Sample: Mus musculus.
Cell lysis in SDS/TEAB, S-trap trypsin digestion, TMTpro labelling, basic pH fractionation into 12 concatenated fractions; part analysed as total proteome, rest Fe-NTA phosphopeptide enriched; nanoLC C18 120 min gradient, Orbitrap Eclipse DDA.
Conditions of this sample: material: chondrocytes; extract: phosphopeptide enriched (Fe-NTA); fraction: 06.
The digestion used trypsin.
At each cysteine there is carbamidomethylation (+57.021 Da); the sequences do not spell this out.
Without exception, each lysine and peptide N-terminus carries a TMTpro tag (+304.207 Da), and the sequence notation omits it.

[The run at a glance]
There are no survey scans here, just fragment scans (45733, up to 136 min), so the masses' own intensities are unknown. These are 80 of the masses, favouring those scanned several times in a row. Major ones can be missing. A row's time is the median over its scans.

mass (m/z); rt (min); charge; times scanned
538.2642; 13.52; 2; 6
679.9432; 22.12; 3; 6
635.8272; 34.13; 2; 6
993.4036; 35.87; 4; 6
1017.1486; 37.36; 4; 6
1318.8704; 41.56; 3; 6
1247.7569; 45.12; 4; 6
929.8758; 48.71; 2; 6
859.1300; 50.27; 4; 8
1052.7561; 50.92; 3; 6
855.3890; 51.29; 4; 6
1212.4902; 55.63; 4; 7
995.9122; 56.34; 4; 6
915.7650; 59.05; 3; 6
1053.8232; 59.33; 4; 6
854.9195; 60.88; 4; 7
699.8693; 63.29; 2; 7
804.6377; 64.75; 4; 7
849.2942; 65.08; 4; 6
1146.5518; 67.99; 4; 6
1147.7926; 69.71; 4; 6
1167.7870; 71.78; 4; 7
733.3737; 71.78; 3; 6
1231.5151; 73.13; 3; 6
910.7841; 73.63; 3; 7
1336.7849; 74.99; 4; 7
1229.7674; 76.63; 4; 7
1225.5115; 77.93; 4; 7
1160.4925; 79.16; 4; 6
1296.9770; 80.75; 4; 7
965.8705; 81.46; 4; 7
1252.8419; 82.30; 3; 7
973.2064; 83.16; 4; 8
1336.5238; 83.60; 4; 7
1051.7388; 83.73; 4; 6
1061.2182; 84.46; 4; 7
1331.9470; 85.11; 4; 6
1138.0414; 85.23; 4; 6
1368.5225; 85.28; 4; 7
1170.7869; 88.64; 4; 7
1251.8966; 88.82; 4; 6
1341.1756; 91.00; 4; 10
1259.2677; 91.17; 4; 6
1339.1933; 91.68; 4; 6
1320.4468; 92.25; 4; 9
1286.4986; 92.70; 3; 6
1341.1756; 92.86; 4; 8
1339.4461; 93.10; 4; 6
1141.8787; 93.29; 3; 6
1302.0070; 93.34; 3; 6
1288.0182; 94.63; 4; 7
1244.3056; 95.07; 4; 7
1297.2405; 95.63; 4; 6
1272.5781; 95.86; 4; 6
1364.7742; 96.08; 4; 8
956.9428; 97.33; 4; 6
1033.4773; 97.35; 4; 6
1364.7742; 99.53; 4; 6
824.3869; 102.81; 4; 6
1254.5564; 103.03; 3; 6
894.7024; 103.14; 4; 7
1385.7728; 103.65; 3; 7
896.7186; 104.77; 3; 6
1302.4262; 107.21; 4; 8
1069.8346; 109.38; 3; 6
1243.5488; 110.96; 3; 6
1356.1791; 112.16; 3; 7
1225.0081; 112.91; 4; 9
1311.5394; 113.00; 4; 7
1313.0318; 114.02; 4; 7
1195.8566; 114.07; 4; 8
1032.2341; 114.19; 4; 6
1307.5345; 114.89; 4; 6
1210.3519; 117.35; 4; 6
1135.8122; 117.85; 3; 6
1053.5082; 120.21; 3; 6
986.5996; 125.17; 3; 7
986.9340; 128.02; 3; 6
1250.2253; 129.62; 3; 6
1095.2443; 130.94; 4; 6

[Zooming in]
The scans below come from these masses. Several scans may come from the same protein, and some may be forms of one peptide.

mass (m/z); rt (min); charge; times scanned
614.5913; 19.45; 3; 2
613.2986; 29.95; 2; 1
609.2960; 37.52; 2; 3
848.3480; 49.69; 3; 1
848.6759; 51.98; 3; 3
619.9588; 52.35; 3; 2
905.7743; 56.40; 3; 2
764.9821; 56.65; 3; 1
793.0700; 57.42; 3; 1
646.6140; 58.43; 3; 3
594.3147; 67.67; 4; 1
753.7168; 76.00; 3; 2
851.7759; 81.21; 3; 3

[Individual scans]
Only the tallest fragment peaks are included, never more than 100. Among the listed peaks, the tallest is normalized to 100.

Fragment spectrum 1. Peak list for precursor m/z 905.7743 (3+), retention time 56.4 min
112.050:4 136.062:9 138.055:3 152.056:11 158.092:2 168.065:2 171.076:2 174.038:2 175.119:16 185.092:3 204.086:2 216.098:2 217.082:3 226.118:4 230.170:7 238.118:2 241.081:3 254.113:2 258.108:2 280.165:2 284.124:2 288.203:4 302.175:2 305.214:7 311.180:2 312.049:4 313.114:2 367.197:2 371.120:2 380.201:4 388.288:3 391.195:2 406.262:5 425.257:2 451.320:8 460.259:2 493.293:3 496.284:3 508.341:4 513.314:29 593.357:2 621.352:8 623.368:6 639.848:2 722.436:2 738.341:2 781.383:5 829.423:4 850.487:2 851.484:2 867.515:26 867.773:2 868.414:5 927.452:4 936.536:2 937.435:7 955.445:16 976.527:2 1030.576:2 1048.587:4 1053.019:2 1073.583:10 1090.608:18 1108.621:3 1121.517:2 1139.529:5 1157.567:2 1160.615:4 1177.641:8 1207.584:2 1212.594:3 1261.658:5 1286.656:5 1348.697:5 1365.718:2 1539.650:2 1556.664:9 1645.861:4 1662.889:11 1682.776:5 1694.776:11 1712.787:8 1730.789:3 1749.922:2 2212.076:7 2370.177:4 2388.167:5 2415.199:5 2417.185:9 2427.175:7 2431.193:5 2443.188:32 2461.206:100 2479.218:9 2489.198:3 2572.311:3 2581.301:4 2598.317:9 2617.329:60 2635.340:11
Peaks accounted for:
175.12 → y1 +R
288.20 → y2 +I
513.31 → y4 +PQ
867.52 → y7 +PTR
406.26 → b1 +T
493.29 → b2 +S
621.35 → b3 +Q
781.38 → b4 +C
868.41 → b5 +S
955.45 → b6 +S
1139.53 → b8 +PS
158.09 → y1-NH3
496.28 → y4-NH3
850.49 → y7-NH3
425.26 → y7-H2O 2+
936.54 → y8-H3PO4
1090.61 → y10-H3PO4
1177.64 → y11-H3PO4
639.85 → y12-H3PO4 2+
1365.72 → y13-H3PO4
1662.89 → y16-H3PO4
1749.92 → y17-H3PO4
2212.08 → y21-H3PO4
937.44 → b6-H2O
1121.52 → b8-H2O
1053.02 → b18-H3PO4 2+
593.36 → a3
927.45 → a6
305.21 → cleaved tag
851.48 → y7-NH3 iso1
Peptide call: TSQCSSPSLSTSPGS(+79.97)PTRPQIR
Match probability: 80%
Alternatives: TSQCSSPSLSTS(+79.97)PGSPTRPQIR [15%]
Source protein: Zinc finger E-box-binding homeobox 1 (Zeb1, Q64318)

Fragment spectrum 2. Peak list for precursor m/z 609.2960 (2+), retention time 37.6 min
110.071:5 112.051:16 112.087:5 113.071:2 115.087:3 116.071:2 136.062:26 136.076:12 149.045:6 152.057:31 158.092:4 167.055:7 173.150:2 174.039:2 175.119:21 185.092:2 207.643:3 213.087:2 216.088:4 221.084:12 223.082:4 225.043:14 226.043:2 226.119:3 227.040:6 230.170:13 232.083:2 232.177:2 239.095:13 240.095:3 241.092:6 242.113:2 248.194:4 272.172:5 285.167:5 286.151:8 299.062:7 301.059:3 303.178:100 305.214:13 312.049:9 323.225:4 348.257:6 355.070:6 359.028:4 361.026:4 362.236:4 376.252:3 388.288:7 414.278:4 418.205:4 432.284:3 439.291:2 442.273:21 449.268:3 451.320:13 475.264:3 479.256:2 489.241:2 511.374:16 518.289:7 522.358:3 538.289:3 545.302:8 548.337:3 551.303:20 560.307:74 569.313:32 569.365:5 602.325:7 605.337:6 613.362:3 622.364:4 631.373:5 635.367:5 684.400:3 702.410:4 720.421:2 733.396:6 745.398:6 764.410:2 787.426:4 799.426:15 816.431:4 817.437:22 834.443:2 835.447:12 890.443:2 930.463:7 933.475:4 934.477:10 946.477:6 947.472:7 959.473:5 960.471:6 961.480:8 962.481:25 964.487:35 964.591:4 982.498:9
Peaks accounted for:
175.12 → y1 +R
303.18 → y2 +Q
418.21 → y3 +D
489.24 → y4 +A
602.33 → y5 +L
362.24 → b1 +G
449.27 → b2 +S
158.09 → y1-NH3
285.17 → y2-H2O
286.15 → y2-NH3
518.29 → b3-H3PO4
631.37 → b4-H3PO4
702.41 → b5-H3PO4
817.44 → b6-H3PO4
560.31 → precursor-H3PO4 2+
112.09 → immonium R-NH3
305.21 → cleaved tag
Peptide call: GSS(+79.97)LADQR
Match probability: 95%
Source protein: Target of Myb1 membrane trafficking protein (Tom1, O88746)

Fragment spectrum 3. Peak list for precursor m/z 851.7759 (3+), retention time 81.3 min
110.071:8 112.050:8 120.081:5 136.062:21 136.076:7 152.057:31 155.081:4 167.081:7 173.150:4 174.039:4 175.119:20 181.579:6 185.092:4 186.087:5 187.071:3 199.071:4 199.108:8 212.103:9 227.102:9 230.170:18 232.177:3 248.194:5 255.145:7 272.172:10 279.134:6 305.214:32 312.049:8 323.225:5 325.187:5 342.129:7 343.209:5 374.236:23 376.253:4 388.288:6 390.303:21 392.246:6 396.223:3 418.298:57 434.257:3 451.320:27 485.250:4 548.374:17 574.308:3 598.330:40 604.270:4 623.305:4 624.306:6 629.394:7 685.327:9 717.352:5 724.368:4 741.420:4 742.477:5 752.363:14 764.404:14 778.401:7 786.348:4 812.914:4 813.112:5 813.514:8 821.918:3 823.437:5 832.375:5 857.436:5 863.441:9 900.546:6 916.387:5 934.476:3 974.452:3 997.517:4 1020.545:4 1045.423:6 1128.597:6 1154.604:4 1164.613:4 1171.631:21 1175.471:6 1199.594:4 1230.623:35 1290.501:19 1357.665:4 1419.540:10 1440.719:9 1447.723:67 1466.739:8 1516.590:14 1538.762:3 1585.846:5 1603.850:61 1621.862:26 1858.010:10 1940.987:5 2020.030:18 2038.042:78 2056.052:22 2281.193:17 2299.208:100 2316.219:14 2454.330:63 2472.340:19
Peaks accounted for:
175.12 → y1 +R
272.17 → y2 +P
343.21 → y3 +A
598.33 → y6 +PGT
418.30 → b1 +L
629.39 → b3 +PN
742.48 → b4 +L
813.51 → b5 +A
900.55 → b6 +S
255.15 → y2-NH3
764.40 → y8-H3PO4
1171.63 → y12-H3PO4
778.40 → y16-H3PO4 2+
821.92 → y17-H3PO4 2+
857.44 → y18-H3PO4 2+
1940.99 → y20-H3PO4
2038.04 → y21-H3PO4
1858.01 → b16-H3PO4
390.30 → a1
325.19 → PNL internal
396.22 → PNLA internal
305.21 → cleaved tag
Peptide call: LPNLASPSAEGPPRPS(+79.97)PGTAPR
Match probability: 99%
Source protein: Target of Myb1 membrane trafficking protein (Tom1, O88746)

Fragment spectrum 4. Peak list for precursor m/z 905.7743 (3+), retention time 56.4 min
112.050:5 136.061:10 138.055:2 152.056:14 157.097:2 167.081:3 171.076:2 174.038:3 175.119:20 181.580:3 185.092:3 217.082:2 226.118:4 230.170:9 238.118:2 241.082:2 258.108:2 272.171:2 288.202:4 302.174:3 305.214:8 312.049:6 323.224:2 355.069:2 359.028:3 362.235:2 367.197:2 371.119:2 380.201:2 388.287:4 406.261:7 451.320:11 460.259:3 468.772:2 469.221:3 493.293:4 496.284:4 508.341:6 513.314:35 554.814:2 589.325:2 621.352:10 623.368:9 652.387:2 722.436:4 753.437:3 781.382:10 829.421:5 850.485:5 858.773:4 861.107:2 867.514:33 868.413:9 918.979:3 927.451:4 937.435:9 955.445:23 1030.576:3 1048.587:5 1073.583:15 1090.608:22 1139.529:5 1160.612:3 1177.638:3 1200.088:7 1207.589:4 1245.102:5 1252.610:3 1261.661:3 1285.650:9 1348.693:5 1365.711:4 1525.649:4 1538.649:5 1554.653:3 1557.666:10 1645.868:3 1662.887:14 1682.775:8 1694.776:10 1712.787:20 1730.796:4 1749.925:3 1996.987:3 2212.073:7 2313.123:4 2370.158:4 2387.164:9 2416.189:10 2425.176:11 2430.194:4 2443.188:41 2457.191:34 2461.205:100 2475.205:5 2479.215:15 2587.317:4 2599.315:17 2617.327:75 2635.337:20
Peaks accounted for:
175.12 → y1 +R
288.20 → y2 +I
513.31 → y4 +PQ
867.51 → y7 +PTR
406.26 → b1 +T
493.29 → b2 +S
621.35 → b3 +Q
781.38 → b4 +C
868.41 → b5 +S
955.45 → b6 +S
1139.53 → b8 +PS
1252.61 → b9 +L
496.28 → y4-NH3
652.39 → y5-NH3
753.44 → y6-NH3
850.49 → y7-NH3
468.77 → y8-H3PO4 2+
1090.61 → y10-H3PO4
1177.64 → y11-H3PO4
589.33 → y11-H3PO4 2+
1365.71 → y13-H3PO4
1662.89 → y16-H3PO4
1749.93 → y17-H3PO4
918.98 → y18-H3PO4 2+
1996.99 → y19-H3PO4
2212.07 → y21-H3PO4
937.44 → b6-H2O
927.45 → a6
305.21 → cleaved tag
Peptide call: TSQCSSPSLSTSPGS(+79.97)PTRPQIR
Match probability: 85%
Alternatives: TSQCSSPSLSTS(+79.97)PGSPTRPQIR [10%]
Source protein: Zinc finger E-box-binding homeobox 1 (Zeb1, Q64318)

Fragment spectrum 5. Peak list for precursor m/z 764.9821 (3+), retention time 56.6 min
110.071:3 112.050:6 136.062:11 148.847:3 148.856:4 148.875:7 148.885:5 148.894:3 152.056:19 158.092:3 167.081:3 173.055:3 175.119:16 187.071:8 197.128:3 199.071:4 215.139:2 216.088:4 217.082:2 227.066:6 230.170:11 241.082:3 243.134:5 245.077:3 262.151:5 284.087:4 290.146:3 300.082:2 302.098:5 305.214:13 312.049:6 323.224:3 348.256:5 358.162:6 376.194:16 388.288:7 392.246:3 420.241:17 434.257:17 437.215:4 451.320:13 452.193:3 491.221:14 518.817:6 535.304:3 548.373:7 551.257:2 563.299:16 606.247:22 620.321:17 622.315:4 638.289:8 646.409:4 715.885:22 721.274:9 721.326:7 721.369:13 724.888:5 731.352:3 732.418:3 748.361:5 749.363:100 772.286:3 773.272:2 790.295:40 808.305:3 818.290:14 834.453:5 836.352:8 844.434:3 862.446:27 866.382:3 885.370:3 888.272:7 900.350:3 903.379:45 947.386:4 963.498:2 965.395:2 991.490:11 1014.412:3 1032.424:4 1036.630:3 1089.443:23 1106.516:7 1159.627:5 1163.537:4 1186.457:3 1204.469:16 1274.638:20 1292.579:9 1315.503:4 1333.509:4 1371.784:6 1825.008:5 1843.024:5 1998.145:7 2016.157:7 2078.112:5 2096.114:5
Peaks accounted for:
175.12 → y1 +R
262.15 → y2 +S
376.19 → y3 +N
491.22 → y4 +D
606.25 → y5 +D
721.27 → y6 +D
888.27 → y7 +S(+79.97)
434.26 → b1 +E
563.30 → b2 +E
620.32 → b3 +G
749.36 → b4 +E
862.45 → b5 +L
991.49 → b6 +E
1106.52 → b7 +D
1163.54 → b8 +G
1292.58 → b9 +E
158.09 → y1-NH3
790.30 → y7-H3PO4
903.38 → y8-H3PO4
452.19 → y8-H3PO4 2+
1032.42 → y9-H3PO4
1089.44 → y10-H3PO4
1204.47 → y11-H3PO4
1333.51 → y12-H3PO4
731.35 → b4-H2O
844.43 → b5-H2O
535.30 → a2
721.37 → a4
834.45 → a5
963.50 → a6
173.06 → DG internal
187.07 → EG internal
215.14 → EL-CO internal
217.08 → ED-CO internal
227.07 → ED-H2O internal
243.13 → EL internal
245.08 → ED internal
284.09 → EDG-H2O internal
302.10 → EDG internal
358.16 → LED internal
305.21 → cleaved tag
Peptide call: EEGELEDGEIS(+79.97)DDDNSR
Match probability: 99%
Source protein: Zinc finger, C3H1-type containing (Zfc3h1, B2RT41)

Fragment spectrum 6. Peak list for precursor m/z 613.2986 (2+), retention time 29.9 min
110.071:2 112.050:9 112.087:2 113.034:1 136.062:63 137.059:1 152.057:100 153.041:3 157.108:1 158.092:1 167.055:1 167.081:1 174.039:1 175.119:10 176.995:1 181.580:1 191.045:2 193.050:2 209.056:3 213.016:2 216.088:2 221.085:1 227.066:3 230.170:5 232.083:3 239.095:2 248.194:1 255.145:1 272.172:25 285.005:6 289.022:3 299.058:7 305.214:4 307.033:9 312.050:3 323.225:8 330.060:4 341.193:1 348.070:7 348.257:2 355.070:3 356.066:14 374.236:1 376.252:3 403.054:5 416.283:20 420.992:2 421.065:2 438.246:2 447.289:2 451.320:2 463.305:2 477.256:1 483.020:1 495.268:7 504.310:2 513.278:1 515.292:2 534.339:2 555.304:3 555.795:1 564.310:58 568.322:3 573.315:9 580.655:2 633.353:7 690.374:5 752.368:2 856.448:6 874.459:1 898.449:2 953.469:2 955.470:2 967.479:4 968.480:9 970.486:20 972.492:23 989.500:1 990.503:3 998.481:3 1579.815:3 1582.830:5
Peaks accounted for:
175.12 → y1 +R
272.17 → y2 +P
376.25 → b1 +A
447.29 → b2 +A
504.31 → b3 +G
633.35 → b4 +E
690.37 → b5 +G
157.11 → y1-H2O
158.09 → y1-NH3
255.15 → y2-NH3
341.19 → y3-H3PO4
438.25 → y4-H3PO4
495.27 → y5-H3PO4
752.37 → y8-H3PO4
856.45 → b7-H3PO4
348.26 → a1
564.31 → precursor-H3PO4 2+
112.09 → immonium R-NH3
305.21 → cleaved tag
Peptide call: AAGEGPS(+79.97)PR
Match probability: 99%
Source protein: Biotin--protein ligase (Hlcs, Q920N2)

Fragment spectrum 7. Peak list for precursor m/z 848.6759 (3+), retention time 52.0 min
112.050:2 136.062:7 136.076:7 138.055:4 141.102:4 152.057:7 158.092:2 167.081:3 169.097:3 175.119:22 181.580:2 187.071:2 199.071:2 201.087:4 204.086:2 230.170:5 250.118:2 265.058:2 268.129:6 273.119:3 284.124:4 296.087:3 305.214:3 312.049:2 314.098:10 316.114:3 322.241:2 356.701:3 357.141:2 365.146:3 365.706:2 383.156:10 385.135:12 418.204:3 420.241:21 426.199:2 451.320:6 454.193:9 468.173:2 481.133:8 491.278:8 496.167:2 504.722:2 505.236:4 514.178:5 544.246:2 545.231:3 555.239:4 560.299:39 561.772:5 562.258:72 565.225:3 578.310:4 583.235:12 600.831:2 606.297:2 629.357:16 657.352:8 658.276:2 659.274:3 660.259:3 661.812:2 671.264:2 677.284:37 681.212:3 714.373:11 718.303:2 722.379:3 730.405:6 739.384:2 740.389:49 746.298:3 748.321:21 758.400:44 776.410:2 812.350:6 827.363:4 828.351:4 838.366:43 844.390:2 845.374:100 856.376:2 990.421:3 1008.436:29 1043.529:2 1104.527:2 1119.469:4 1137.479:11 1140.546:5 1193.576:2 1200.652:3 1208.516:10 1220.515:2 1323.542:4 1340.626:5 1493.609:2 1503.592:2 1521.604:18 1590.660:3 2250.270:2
Peaks accounted for:
175.12 → y1 +R
418.20 → y4 +GAD
505.24 → y5 +S
562.26 → y6 +G
677.28 → y7 +N(+0.98)
748.32 → y8 +A
845.37 → y9 +P
1008.44 → y10 +Y
504.72 → y10 2+
1137.48 → y11 +E
1208.52 → y12 +A
1323.54 → y13 +D
420.24 → b1 +D
491.28 → b2 +A
578.31 → b3 +S
856.38 → b5 +PT(+79.97)
158.09 → y1-NH3
273.12 → y2-NH3
544.25 → y6-H2O
545.23 → y6-NH3
659.27 → y7-H2O
660.26 → y7-NH3
827.36 → y9-H2O
828.35 → y9-NH3
990.42 → y10-H2O
1119.47 → y11-H2O
1493.61 → y15-H3PO4
1590.66 → y16-H3PO4
560.30 → b3-H2O
657.35 → b4-H2O
758.40 → b5-H3PO4
838.37 → b5-H2O
141.10 → PA-CO internal
169.10 → PA internal
187.07 → DA internal
201.09 → AE internal
284.12 → PAN(+0.98) internal
316.11 → DAE internal
481.13 → PST(+79.97)D internal
681.21 → PST(+79.97)DAE internal
136.08 → immonium Y
305.21 → cleaved tag
Peptide call: DASPT(+79.97)PST(+79.97)DAEYPAN(+0.98)GSGADR
Match probability: 90%
Source protein: Cytoplasmic protein NCK2 (Nck2, O55033)

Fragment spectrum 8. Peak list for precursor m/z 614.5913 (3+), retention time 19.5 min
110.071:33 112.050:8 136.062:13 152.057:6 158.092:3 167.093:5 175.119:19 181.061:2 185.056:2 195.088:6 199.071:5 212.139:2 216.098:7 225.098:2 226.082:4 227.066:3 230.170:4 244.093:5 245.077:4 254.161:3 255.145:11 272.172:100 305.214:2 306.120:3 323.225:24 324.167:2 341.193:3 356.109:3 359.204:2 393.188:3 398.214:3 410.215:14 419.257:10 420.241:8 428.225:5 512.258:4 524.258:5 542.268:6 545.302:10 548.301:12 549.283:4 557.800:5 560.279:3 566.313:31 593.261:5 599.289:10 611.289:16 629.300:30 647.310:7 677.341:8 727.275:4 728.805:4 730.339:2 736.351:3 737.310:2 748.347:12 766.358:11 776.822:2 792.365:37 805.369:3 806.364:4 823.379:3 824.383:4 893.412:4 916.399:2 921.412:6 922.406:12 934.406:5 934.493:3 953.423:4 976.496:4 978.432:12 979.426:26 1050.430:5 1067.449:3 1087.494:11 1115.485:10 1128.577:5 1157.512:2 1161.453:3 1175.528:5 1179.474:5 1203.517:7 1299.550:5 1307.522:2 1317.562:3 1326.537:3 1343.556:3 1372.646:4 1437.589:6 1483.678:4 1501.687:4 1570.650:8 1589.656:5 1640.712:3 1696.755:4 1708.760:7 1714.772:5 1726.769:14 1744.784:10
Peaks accounted for:
175.12 → y1 +R
272.17 → y2 +P
727.28 → y6
419.26 → b1 +N
548.30 → b2 +E
677.34 → b3 +E
792.37 → b4 +D
921.41 → b5 +E
978.43 → b6 +G
1115.49 → b7 +H
158.09 → y1-NH3
254.16 → y2-H2O
255.15 → y2-NH3
341.19 → y3-H3PO4
428.23 → y4-H3PO4
542.27 → y5-H3PO4
629.30 → y6-H3PO4
766.36 → y7-H3PO4
823.38 → y8-H3PO4
1067.45 → y10-H3PO4
1299.55 → b9-NH3
893.41 → a5
1087.49 → a7
167.09 → GH-CO internal
195.09 → GH internal
225.10 → HS internal
227.07 → ED-H2O internal
245.08 → ED internal
110.07 → immonium H
305.21 → cleaved tag
Peptide call: NEEDEGHSNSS(+79.97)PR
Match probability: 75%
Alternatives: NEEDEGHSNS(+79.97)SPR [20%]
Source protein: Heterogeneous nuclear ribonucleoprotein D0 (Hnrnpd, Q60668)

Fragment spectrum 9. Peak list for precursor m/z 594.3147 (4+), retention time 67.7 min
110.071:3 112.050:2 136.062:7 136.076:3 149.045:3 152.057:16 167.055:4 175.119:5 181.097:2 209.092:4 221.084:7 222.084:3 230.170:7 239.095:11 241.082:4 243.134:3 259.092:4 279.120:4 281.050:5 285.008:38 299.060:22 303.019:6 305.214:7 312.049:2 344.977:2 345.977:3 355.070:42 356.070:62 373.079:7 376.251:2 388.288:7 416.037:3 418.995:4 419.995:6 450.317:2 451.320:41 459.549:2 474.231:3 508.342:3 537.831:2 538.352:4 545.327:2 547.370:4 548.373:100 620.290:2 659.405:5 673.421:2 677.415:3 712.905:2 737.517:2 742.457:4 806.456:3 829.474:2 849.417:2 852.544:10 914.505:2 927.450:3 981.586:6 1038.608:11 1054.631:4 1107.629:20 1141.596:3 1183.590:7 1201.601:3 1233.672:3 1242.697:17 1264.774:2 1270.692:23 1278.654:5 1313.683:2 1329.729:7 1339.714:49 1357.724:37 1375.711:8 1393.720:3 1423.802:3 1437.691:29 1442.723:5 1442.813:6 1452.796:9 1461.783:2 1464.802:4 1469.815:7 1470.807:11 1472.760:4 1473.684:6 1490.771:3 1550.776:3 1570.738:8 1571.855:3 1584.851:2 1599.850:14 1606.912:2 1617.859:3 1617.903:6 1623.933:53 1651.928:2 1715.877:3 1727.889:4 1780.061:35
Peaks accounted for:
451.32 → y1 +K
548.37 → y2 +P
677.42 → y3 +E
806.46 → y4 +E
737.52 → b1 +K
852.54 → b2 +D
981.59 → b3 +E
1038.61 → b4 +G
849.42 → b9 2+
659.41 → y3-H2O
1107.63 → b5-H3PO4
1270.69 → b6-H3PO4
1357.72 → b7-H3PO4
1437.69 → b7-H2O
1470.81 → b8-H3PO4
1550.78 → b8-H2O
1599.85 → b9-H3PO4
136.08 → immonium Y
305.21 → cleaved tag
Peptide call: KDEGS(+79.97)YSLEEPK
Match probability: 95%
Alternatives: KDEGSYS(+79.97)LEEPK [5%]
Source protein: Syndecan-1 (Sdc1, P18828)

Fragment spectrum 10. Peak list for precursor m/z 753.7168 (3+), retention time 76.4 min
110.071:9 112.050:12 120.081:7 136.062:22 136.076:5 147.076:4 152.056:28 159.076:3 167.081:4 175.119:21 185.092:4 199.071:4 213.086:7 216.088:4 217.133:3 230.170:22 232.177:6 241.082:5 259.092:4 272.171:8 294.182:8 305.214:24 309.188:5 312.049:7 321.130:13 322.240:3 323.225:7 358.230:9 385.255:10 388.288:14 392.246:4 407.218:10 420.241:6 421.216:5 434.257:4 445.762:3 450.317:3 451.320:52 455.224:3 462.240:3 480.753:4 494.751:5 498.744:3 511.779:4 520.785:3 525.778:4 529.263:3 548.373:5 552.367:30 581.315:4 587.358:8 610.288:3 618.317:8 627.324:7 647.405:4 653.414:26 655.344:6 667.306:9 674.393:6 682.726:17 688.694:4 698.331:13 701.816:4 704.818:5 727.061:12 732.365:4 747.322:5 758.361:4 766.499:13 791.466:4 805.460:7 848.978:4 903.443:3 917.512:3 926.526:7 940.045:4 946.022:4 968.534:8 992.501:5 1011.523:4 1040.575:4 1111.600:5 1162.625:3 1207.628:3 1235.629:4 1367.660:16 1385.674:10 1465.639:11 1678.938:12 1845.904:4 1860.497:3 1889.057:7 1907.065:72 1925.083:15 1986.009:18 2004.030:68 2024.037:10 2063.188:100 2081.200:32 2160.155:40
Peaks accounted for:
451.32 → y1 +K
552.37 → y2 +T
653.41 → y3 +T
766.50 → y4 +L
926.53 → y5 +C
1040.58 → y6 +N
520.79 → y6 2+
1111.60 → y7 +A
421.22 → b5 2+
494.75 → b6 2+ +F
610.29 → b8 2+ +CA
667.31 → b9 2+ +N
747.32 → b10 2+ +C
511.78 → y6-H2O 2+
627.32 → y8-H2O 2+
587.36 → b3-H3PO4
294.18 → b3-H3PO4 2+
445.76 → b6-H3PO4 2+
525.78 → b7-H3PO4 2+
1235.63 → b9-H3PO4
618.32 → b9-H3PO4 2+
698.33 → b10-H3PO4 2+
120.08 → immonium F
305.21 → cleaved tag
Peptide call: RGS(+79.97)GVFCANCLTTK
Match probability: 99%
Source protein: Zinc finger transcription factor Trps1 (Trps1, Q925H1)

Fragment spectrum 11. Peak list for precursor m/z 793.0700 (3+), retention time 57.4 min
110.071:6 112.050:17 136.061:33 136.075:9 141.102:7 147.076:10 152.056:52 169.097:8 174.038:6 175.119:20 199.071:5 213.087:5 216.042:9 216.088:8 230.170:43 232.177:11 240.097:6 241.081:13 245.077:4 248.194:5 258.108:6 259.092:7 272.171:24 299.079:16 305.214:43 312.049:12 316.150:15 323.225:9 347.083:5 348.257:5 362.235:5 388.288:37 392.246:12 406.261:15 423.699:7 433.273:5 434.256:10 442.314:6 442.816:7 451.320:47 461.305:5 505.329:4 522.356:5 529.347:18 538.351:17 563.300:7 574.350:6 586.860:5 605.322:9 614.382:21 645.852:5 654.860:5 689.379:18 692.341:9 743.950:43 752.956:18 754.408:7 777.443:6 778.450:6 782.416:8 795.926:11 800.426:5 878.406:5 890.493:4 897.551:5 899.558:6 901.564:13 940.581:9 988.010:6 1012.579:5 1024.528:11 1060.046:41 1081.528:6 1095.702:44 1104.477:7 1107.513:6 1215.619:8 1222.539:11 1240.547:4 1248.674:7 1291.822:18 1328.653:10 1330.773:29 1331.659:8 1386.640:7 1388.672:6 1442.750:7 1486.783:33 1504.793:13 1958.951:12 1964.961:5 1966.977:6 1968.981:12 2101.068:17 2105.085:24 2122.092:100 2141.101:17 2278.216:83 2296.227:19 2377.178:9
Peaks accounted for:
451.32 → y1 +K
538.35 → y2 +S
529.35 → y4 2+ +SK
586.86 → y5 2+ +D
795.93 → y9 2+
392.25 → b1 +S
505.33 → b2 +L
1486.78 → y8-NH3
574.35 → b3-H3PO4
689.38 → b4-H3PO4
1107.51 → b8-H3PO4
1222.54 → b9-H3PO4
2377.18 → precursor
305.21 → cleaved tag
Peptide call: SLS(+79.97)DSESDDSKSK
Match probability: 85%
Source protein: Chromobox protein homolog 3 (Cbx3, P23198)

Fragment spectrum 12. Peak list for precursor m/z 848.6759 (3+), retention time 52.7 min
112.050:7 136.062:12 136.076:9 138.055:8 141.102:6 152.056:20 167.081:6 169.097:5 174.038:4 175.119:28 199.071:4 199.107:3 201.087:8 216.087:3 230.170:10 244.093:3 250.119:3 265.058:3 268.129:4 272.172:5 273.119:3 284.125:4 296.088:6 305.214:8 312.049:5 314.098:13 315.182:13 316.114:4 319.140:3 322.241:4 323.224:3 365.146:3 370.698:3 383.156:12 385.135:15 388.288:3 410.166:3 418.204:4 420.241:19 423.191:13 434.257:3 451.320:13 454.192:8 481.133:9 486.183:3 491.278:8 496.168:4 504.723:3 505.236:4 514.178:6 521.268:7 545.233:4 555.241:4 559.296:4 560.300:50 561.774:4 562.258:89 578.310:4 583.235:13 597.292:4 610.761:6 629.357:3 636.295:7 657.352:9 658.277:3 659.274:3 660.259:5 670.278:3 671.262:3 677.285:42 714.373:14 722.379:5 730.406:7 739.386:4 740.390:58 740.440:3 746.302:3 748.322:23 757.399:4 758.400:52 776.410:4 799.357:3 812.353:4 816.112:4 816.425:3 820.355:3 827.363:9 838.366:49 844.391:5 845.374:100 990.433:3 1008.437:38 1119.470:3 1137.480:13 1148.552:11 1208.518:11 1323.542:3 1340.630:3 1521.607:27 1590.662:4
Same precursor as scan 7. A modification may sit on another residue here, which would move the fragments between the two sites. The peaks in common include that scan's y7, y8, y9, y10, y10 2+, y11, y12 and y13.
Peaks accounted for:
175.12 → y1 +R
418.20 → y4 +GAD
505.24 → y5 +S
562.26 → y6 +G
677.29 → y7 +N(+0.98)
748.32 → y8 +A
845.37 → y9 +P
423.19 → y9 2+
1008.44 → y10 +Y
504.72 → y10 2+
1137.48 → y11 +E
1208.52 → y12 +A
1323.54 → y13 +D
420.24 → b1 +D
491.28 → b2 +A
578.31 → b3 +S
776.41 → b5 +PT
273.12 → y2-NH3
545.23 → y6-NH3
659.27 → y7-H2O
660.26 → y7-NH3
827.36 → y9-H2O
990.43 → y10-H2O
1119.47 → y11-H2O
560.30 → b3-H2O
657.35 → b4-H2O
758.40 → b5-H2O
141.10 → PA-CO internal
169.10 → PA internal
199.11 → PT internal
201.09 → AE internal
244.09 → AN(+0.98)G internal
265.06 → PS(+79.97) internal
284.13 → PAN(+0.98) internal
316.11 → DAE internal
136.08 → immonium Y
305.21 → cleaved tag
Peptide call: DASPTPS(+79.97)T(+79.97)DAEYPAN(+0.98)GSGADR
Match probability: 90%
Source protein: Cytoplasmic protein NCK2 (Nck2, O55033)

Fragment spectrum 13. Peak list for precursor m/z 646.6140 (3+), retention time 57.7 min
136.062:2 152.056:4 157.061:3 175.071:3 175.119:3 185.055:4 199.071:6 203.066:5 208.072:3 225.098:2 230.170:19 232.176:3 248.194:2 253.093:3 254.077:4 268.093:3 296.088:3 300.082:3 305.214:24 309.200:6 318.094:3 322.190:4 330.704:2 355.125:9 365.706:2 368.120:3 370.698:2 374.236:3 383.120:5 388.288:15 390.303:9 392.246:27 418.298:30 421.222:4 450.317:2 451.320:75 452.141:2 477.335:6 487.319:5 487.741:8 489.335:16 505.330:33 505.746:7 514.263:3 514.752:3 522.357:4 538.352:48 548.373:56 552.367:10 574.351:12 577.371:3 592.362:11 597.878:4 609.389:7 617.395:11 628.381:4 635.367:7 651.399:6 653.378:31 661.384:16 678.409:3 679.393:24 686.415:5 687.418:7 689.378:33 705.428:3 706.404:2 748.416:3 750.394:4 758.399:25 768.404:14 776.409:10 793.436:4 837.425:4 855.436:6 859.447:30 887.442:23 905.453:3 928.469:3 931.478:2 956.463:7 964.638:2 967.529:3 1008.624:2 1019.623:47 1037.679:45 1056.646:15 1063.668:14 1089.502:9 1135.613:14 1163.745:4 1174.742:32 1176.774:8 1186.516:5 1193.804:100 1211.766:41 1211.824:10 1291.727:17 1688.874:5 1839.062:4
Against scan 11, the neutral mass is about 439.37 Da lighter. Shared peaks include that scan's b1, b2, y1 and y2.
Peaks accounted for:
451.32 → y1 +K
538.35 → y2 +S
653.38 → y3 +D
768.40 → y4 +D
392.25 → b1 +S
505.33 → b2 +L
592.36 → b3 +S
635.37 → y3-H2O
750.39 → y4-H2O
837.43 → y5-H3PO4
487.32 → b2-H2O
574.35 → b3-H2O
689.38 → b4-H2O
776.41 → b5-H3PO4
905.45 → b6-H3PO4
477.34 → a2
300.08 → DDS-H2O internal
318.09 → DDS internal
305.21 → cleaved tag
Peptide call: SLSDS(+79.97)ES(+79.97)DDSK
Match probability: 90%
Alternatives: SLS(+79.97)DSES(+79.97)DDSK [10%]
Source protein: Chromobox protein homolog 3 (Cbx3, P23198)

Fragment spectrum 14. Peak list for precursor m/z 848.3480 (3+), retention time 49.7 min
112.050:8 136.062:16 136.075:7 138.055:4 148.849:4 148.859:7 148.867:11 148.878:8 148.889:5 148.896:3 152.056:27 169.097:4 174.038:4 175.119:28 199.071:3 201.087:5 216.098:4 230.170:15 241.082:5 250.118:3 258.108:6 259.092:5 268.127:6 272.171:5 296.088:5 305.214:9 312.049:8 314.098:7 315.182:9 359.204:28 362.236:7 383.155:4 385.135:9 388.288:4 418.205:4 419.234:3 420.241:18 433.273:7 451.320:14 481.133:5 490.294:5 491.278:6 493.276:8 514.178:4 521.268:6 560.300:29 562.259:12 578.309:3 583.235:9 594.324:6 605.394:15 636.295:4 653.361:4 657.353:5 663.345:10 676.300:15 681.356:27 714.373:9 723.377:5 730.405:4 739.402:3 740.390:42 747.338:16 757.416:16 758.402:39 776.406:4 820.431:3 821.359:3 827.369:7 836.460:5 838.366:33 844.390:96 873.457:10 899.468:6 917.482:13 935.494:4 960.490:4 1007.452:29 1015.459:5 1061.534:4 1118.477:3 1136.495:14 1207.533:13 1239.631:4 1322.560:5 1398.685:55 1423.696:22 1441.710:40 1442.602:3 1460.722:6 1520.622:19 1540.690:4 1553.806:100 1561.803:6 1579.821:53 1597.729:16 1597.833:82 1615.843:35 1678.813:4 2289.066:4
Peaks accounted for:
175.12 → y1 +R
418.21 → y4 +GAD
562.26 → y6 +GS
676.30 → y7 +N
747.34 → y8 +A
844.39 → y9 +P
1007.45 → y10 +Y
1136.50 → y11 +E
1207.53 → y12 +A
1322.56 → y13 +D
420.24 → b1 +D
491.28 → b2 +A
827.37 → y9-NH3
1118.48 → y11-H2O
560.30 → b3-H3PO4
657.35 → b4-H3PO4
758.40 → b5-H3PO4
838.37 → b5-H2O
216.10 → SGA internal
481.13 → PS(+79.97)TD internal
136.08 → immonium Y
305.21 → cleaved tag
Peptide call: DAS(+79.97)PTPS(+79.97)TDAEYPANGSGADR
Match probability: 40%
Alternatives: DASPT(+79.97)PS(+79.97)TDAEYPANGSGADR [20%]; DAS(+79.97)PTPST(+79.97)DAEYPANGSGADR [15%]; DASPTPS(+79.97)T(+79.97)DAEYPANGSGADR [10%]
Source protein: Cytoplasmic protein NCK2 (Nck2, O55033)

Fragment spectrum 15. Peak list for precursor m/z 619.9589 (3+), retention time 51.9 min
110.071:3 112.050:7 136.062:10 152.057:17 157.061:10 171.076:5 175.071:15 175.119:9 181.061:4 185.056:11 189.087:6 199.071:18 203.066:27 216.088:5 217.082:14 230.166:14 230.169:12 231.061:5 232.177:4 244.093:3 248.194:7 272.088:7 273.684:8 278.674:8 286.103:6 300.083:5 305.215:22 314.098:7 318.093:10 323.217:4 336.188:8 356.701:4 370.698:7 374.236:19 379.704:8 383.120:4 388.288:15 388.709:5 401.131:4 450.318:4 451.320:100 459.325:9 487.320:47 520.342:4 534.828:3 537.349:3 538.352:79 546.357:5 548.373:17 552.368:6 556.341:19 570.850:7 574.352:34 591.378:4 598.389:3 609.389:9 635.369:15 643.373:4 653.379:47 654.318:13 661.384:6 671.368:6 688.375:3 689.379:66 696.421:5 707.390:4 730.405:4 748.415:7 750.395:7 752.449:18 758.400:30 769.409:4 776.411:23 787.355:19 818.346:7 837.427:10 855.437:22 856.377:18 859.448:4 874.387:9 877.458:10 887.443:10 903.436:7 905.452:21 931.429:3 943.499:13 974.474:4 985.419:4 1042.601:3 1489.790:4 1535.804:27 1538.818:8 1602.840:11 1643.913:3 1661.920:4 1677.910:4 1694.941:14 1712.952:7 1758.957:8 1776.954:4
Against scan 13, the neutral mass is about 79.97 Da lighter. The peaks in common include scan 13's y1, y2 and y3.
Peaks accounted for:
451.32 → y1 +K
538.35 → y2 +S
653.38 → y3 +D
855.44 → y5 +SD
787.36 → b4
874.39 → b5 +S
520.34 → y2-H2O
635.37 → y3-H2O
750.40 → y4-H2O
837.43 → y5-H2O
487.32 → b2-H3PO4
574.35 → b3-H3PO4
654.32 → b3-H2O
689.38 → b4-H3PO4
776.41 → b5-H3PO4
856.38 → b5-H2O
905.45 → b6-H3PO4
985.42 → b6-H2O
175.07 → SD-CO internal
185.06 → SD-H2O internal
189.09 → SE-CO internal
199.07 → SE-H2O internal
203.07 → SD internal
217.08 → SE internal
231.06 → DD internal
300.08 → SDD-H2O internal
318.09 → SDD internal
305.22 → cleaved tag
Peptide call: S(+79.97)LSDSESDDSK
Match probability: 99%
Source protein: Chromobox protein homolog 3 (Cbx3, P23198)

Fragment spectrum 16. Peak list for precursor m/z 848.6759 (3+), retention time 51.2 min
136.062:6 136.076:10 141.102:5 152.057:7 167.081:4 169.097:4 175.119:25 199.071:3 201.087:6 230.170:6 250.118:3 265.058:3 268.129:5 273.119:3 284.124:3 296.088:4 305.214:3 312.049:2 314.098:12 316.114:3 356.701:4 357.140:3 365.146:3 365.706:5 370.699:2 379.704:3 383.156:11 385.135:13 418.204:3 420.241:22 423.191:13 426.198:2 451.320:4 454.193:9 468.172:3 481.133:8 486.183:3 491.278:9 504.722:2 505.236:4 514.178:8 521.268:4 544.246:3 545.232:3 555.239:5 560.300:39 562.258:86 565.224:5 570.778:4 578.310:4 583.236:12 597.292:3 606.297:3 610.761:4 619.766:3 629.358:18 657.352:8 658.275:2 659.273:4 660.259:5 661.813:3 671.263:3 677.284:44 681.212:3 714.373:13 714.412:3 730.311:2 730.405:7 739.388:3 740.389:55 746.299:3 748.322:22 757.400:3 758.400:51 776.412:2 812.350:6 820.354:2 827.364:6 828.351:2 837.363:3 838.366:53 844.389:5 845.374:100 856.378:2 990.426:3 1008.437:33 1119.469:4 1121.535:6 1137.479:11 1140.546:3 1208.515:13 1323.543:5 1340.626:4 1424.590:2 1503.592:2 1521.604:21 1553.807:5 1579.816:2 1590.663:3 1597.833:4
Same precursor as scan 7. The peaks in common include that scan's y7, y8, y9, y10, y10 2+, y11, y12 and y13.
Peaks accounted for:
175.12 → y1 +R
418.20 → y4 +GAD
505.24 → y5 +S
562.26 → y6 +G
677.28 → y7 +N(+0.98)
748.32 → y8 +A
845.37 → y9 +P
423.19 → y9 2+
1008.44 → y10 +Y
504.72 → y10 2+
1137.48 → y11 +E
1208.52 → y12 +A
1323.54 → y13 +D
420.24 → b1 +D
491.28 → b2 +A
578.31 → b3 +S
856.38 → b5 +PT(+79.97)
273.12 → y2-NH3
544.25 → y6-H2O
545.23 → y6-NH3
659.27 → y7-H2O
660.26 → y7-NH3
730.31 → y8-H2O
827.36 → y9-H2O
828.35 → y9-NH3
990.43 → y10-H2O
1119.47 → y11-H2O
1590.66 → y16-H3PO4
560.30 → b3-H2O
657.35 → b4-H2O
758.40 → b5-H3PO4
838.37 → b5-H2O
141.10 → PA-CO internal
169.10 → PA internal
201.09 → AE internal
284.12 → PAN(+0.98) internal
316.11 → DAE internal
481.13 → PST(+79.97)D internal
681.21 → PST(+79.97)DAE internal
136.08 → immonium Y
305.21 → cleaved tag
Peptide call: DASPT(+79.97)PST(+79.97)DAEYPAN(+0.98)GSGADR
Match probability: 90%
Source protein: Cytoplasmic protein NCK2 (Nck2, O55033)

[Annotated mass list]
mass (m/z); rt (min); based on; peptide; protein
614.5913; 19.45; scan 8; NEEDEGHSNSS(+79.97)PR (site uncertain); Hnrnpd
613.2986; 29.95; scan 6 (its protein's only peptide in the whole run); AAGEGPS(+79.97)PR; Hlcs (rests on one peptide)
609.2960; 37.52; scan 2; GSS(+79.97)LADQR; Tom1
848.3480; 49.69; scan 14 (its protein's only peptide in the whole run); DAS(+79.97)PTPS(+79.97)TDAEYPANGSGADR (site uncertain); Nck2 (rests on one peptide)
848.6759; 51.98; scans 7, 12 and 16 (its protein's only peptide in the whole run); DASPT(+79.97)PST(+79.97)DAEYPAN(+0.98)GSGADR; Nck2 (rests on one peptide)
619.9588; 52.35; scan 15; S(+79.97)LSDSESDDSK; Cbx3
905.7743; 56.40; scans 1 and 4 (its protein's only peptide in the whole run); TSQCSSPSLSTSPGS(+79.97)PTRPQIR (site uncertain); Zeb1 (rests on one peptide)
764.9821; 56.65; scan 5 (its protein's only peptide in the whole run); EEGELEDGEIS(+79.97)DDDNSR; Zfc3h1 (rests on one peptide)
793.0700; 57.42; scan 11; SLS(+79.97)DSESDDSKSK; Cbx3
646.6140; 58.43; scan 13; SLSDS(+79.97)ES(+79.97)DDSK (site uncertain); Cbx3
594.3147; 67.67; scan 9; KDEGS(+79.97)YSLEEPK (site uncertain); Sdc1
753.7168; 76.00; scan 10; RGS(+79.97)GVFCANCLTTK; Trps1
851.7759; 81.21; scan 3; LPNLASPSAEGPPRPS(+79.97)PGTAPR; Tom1

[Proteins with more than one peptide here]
- Scans 2 and 3: 2 peptides of Target of Myb1 membrane trafficking protein (Tom1, O88746). These scans cover residues 374-381 and 457-478 of its 492 residues.
- Scans 11, 13 and 15: 2 peptides of Chromobox protein homolog 3 (Cbx3, P23198). These scans cover residues 93-105 of its 183 residues.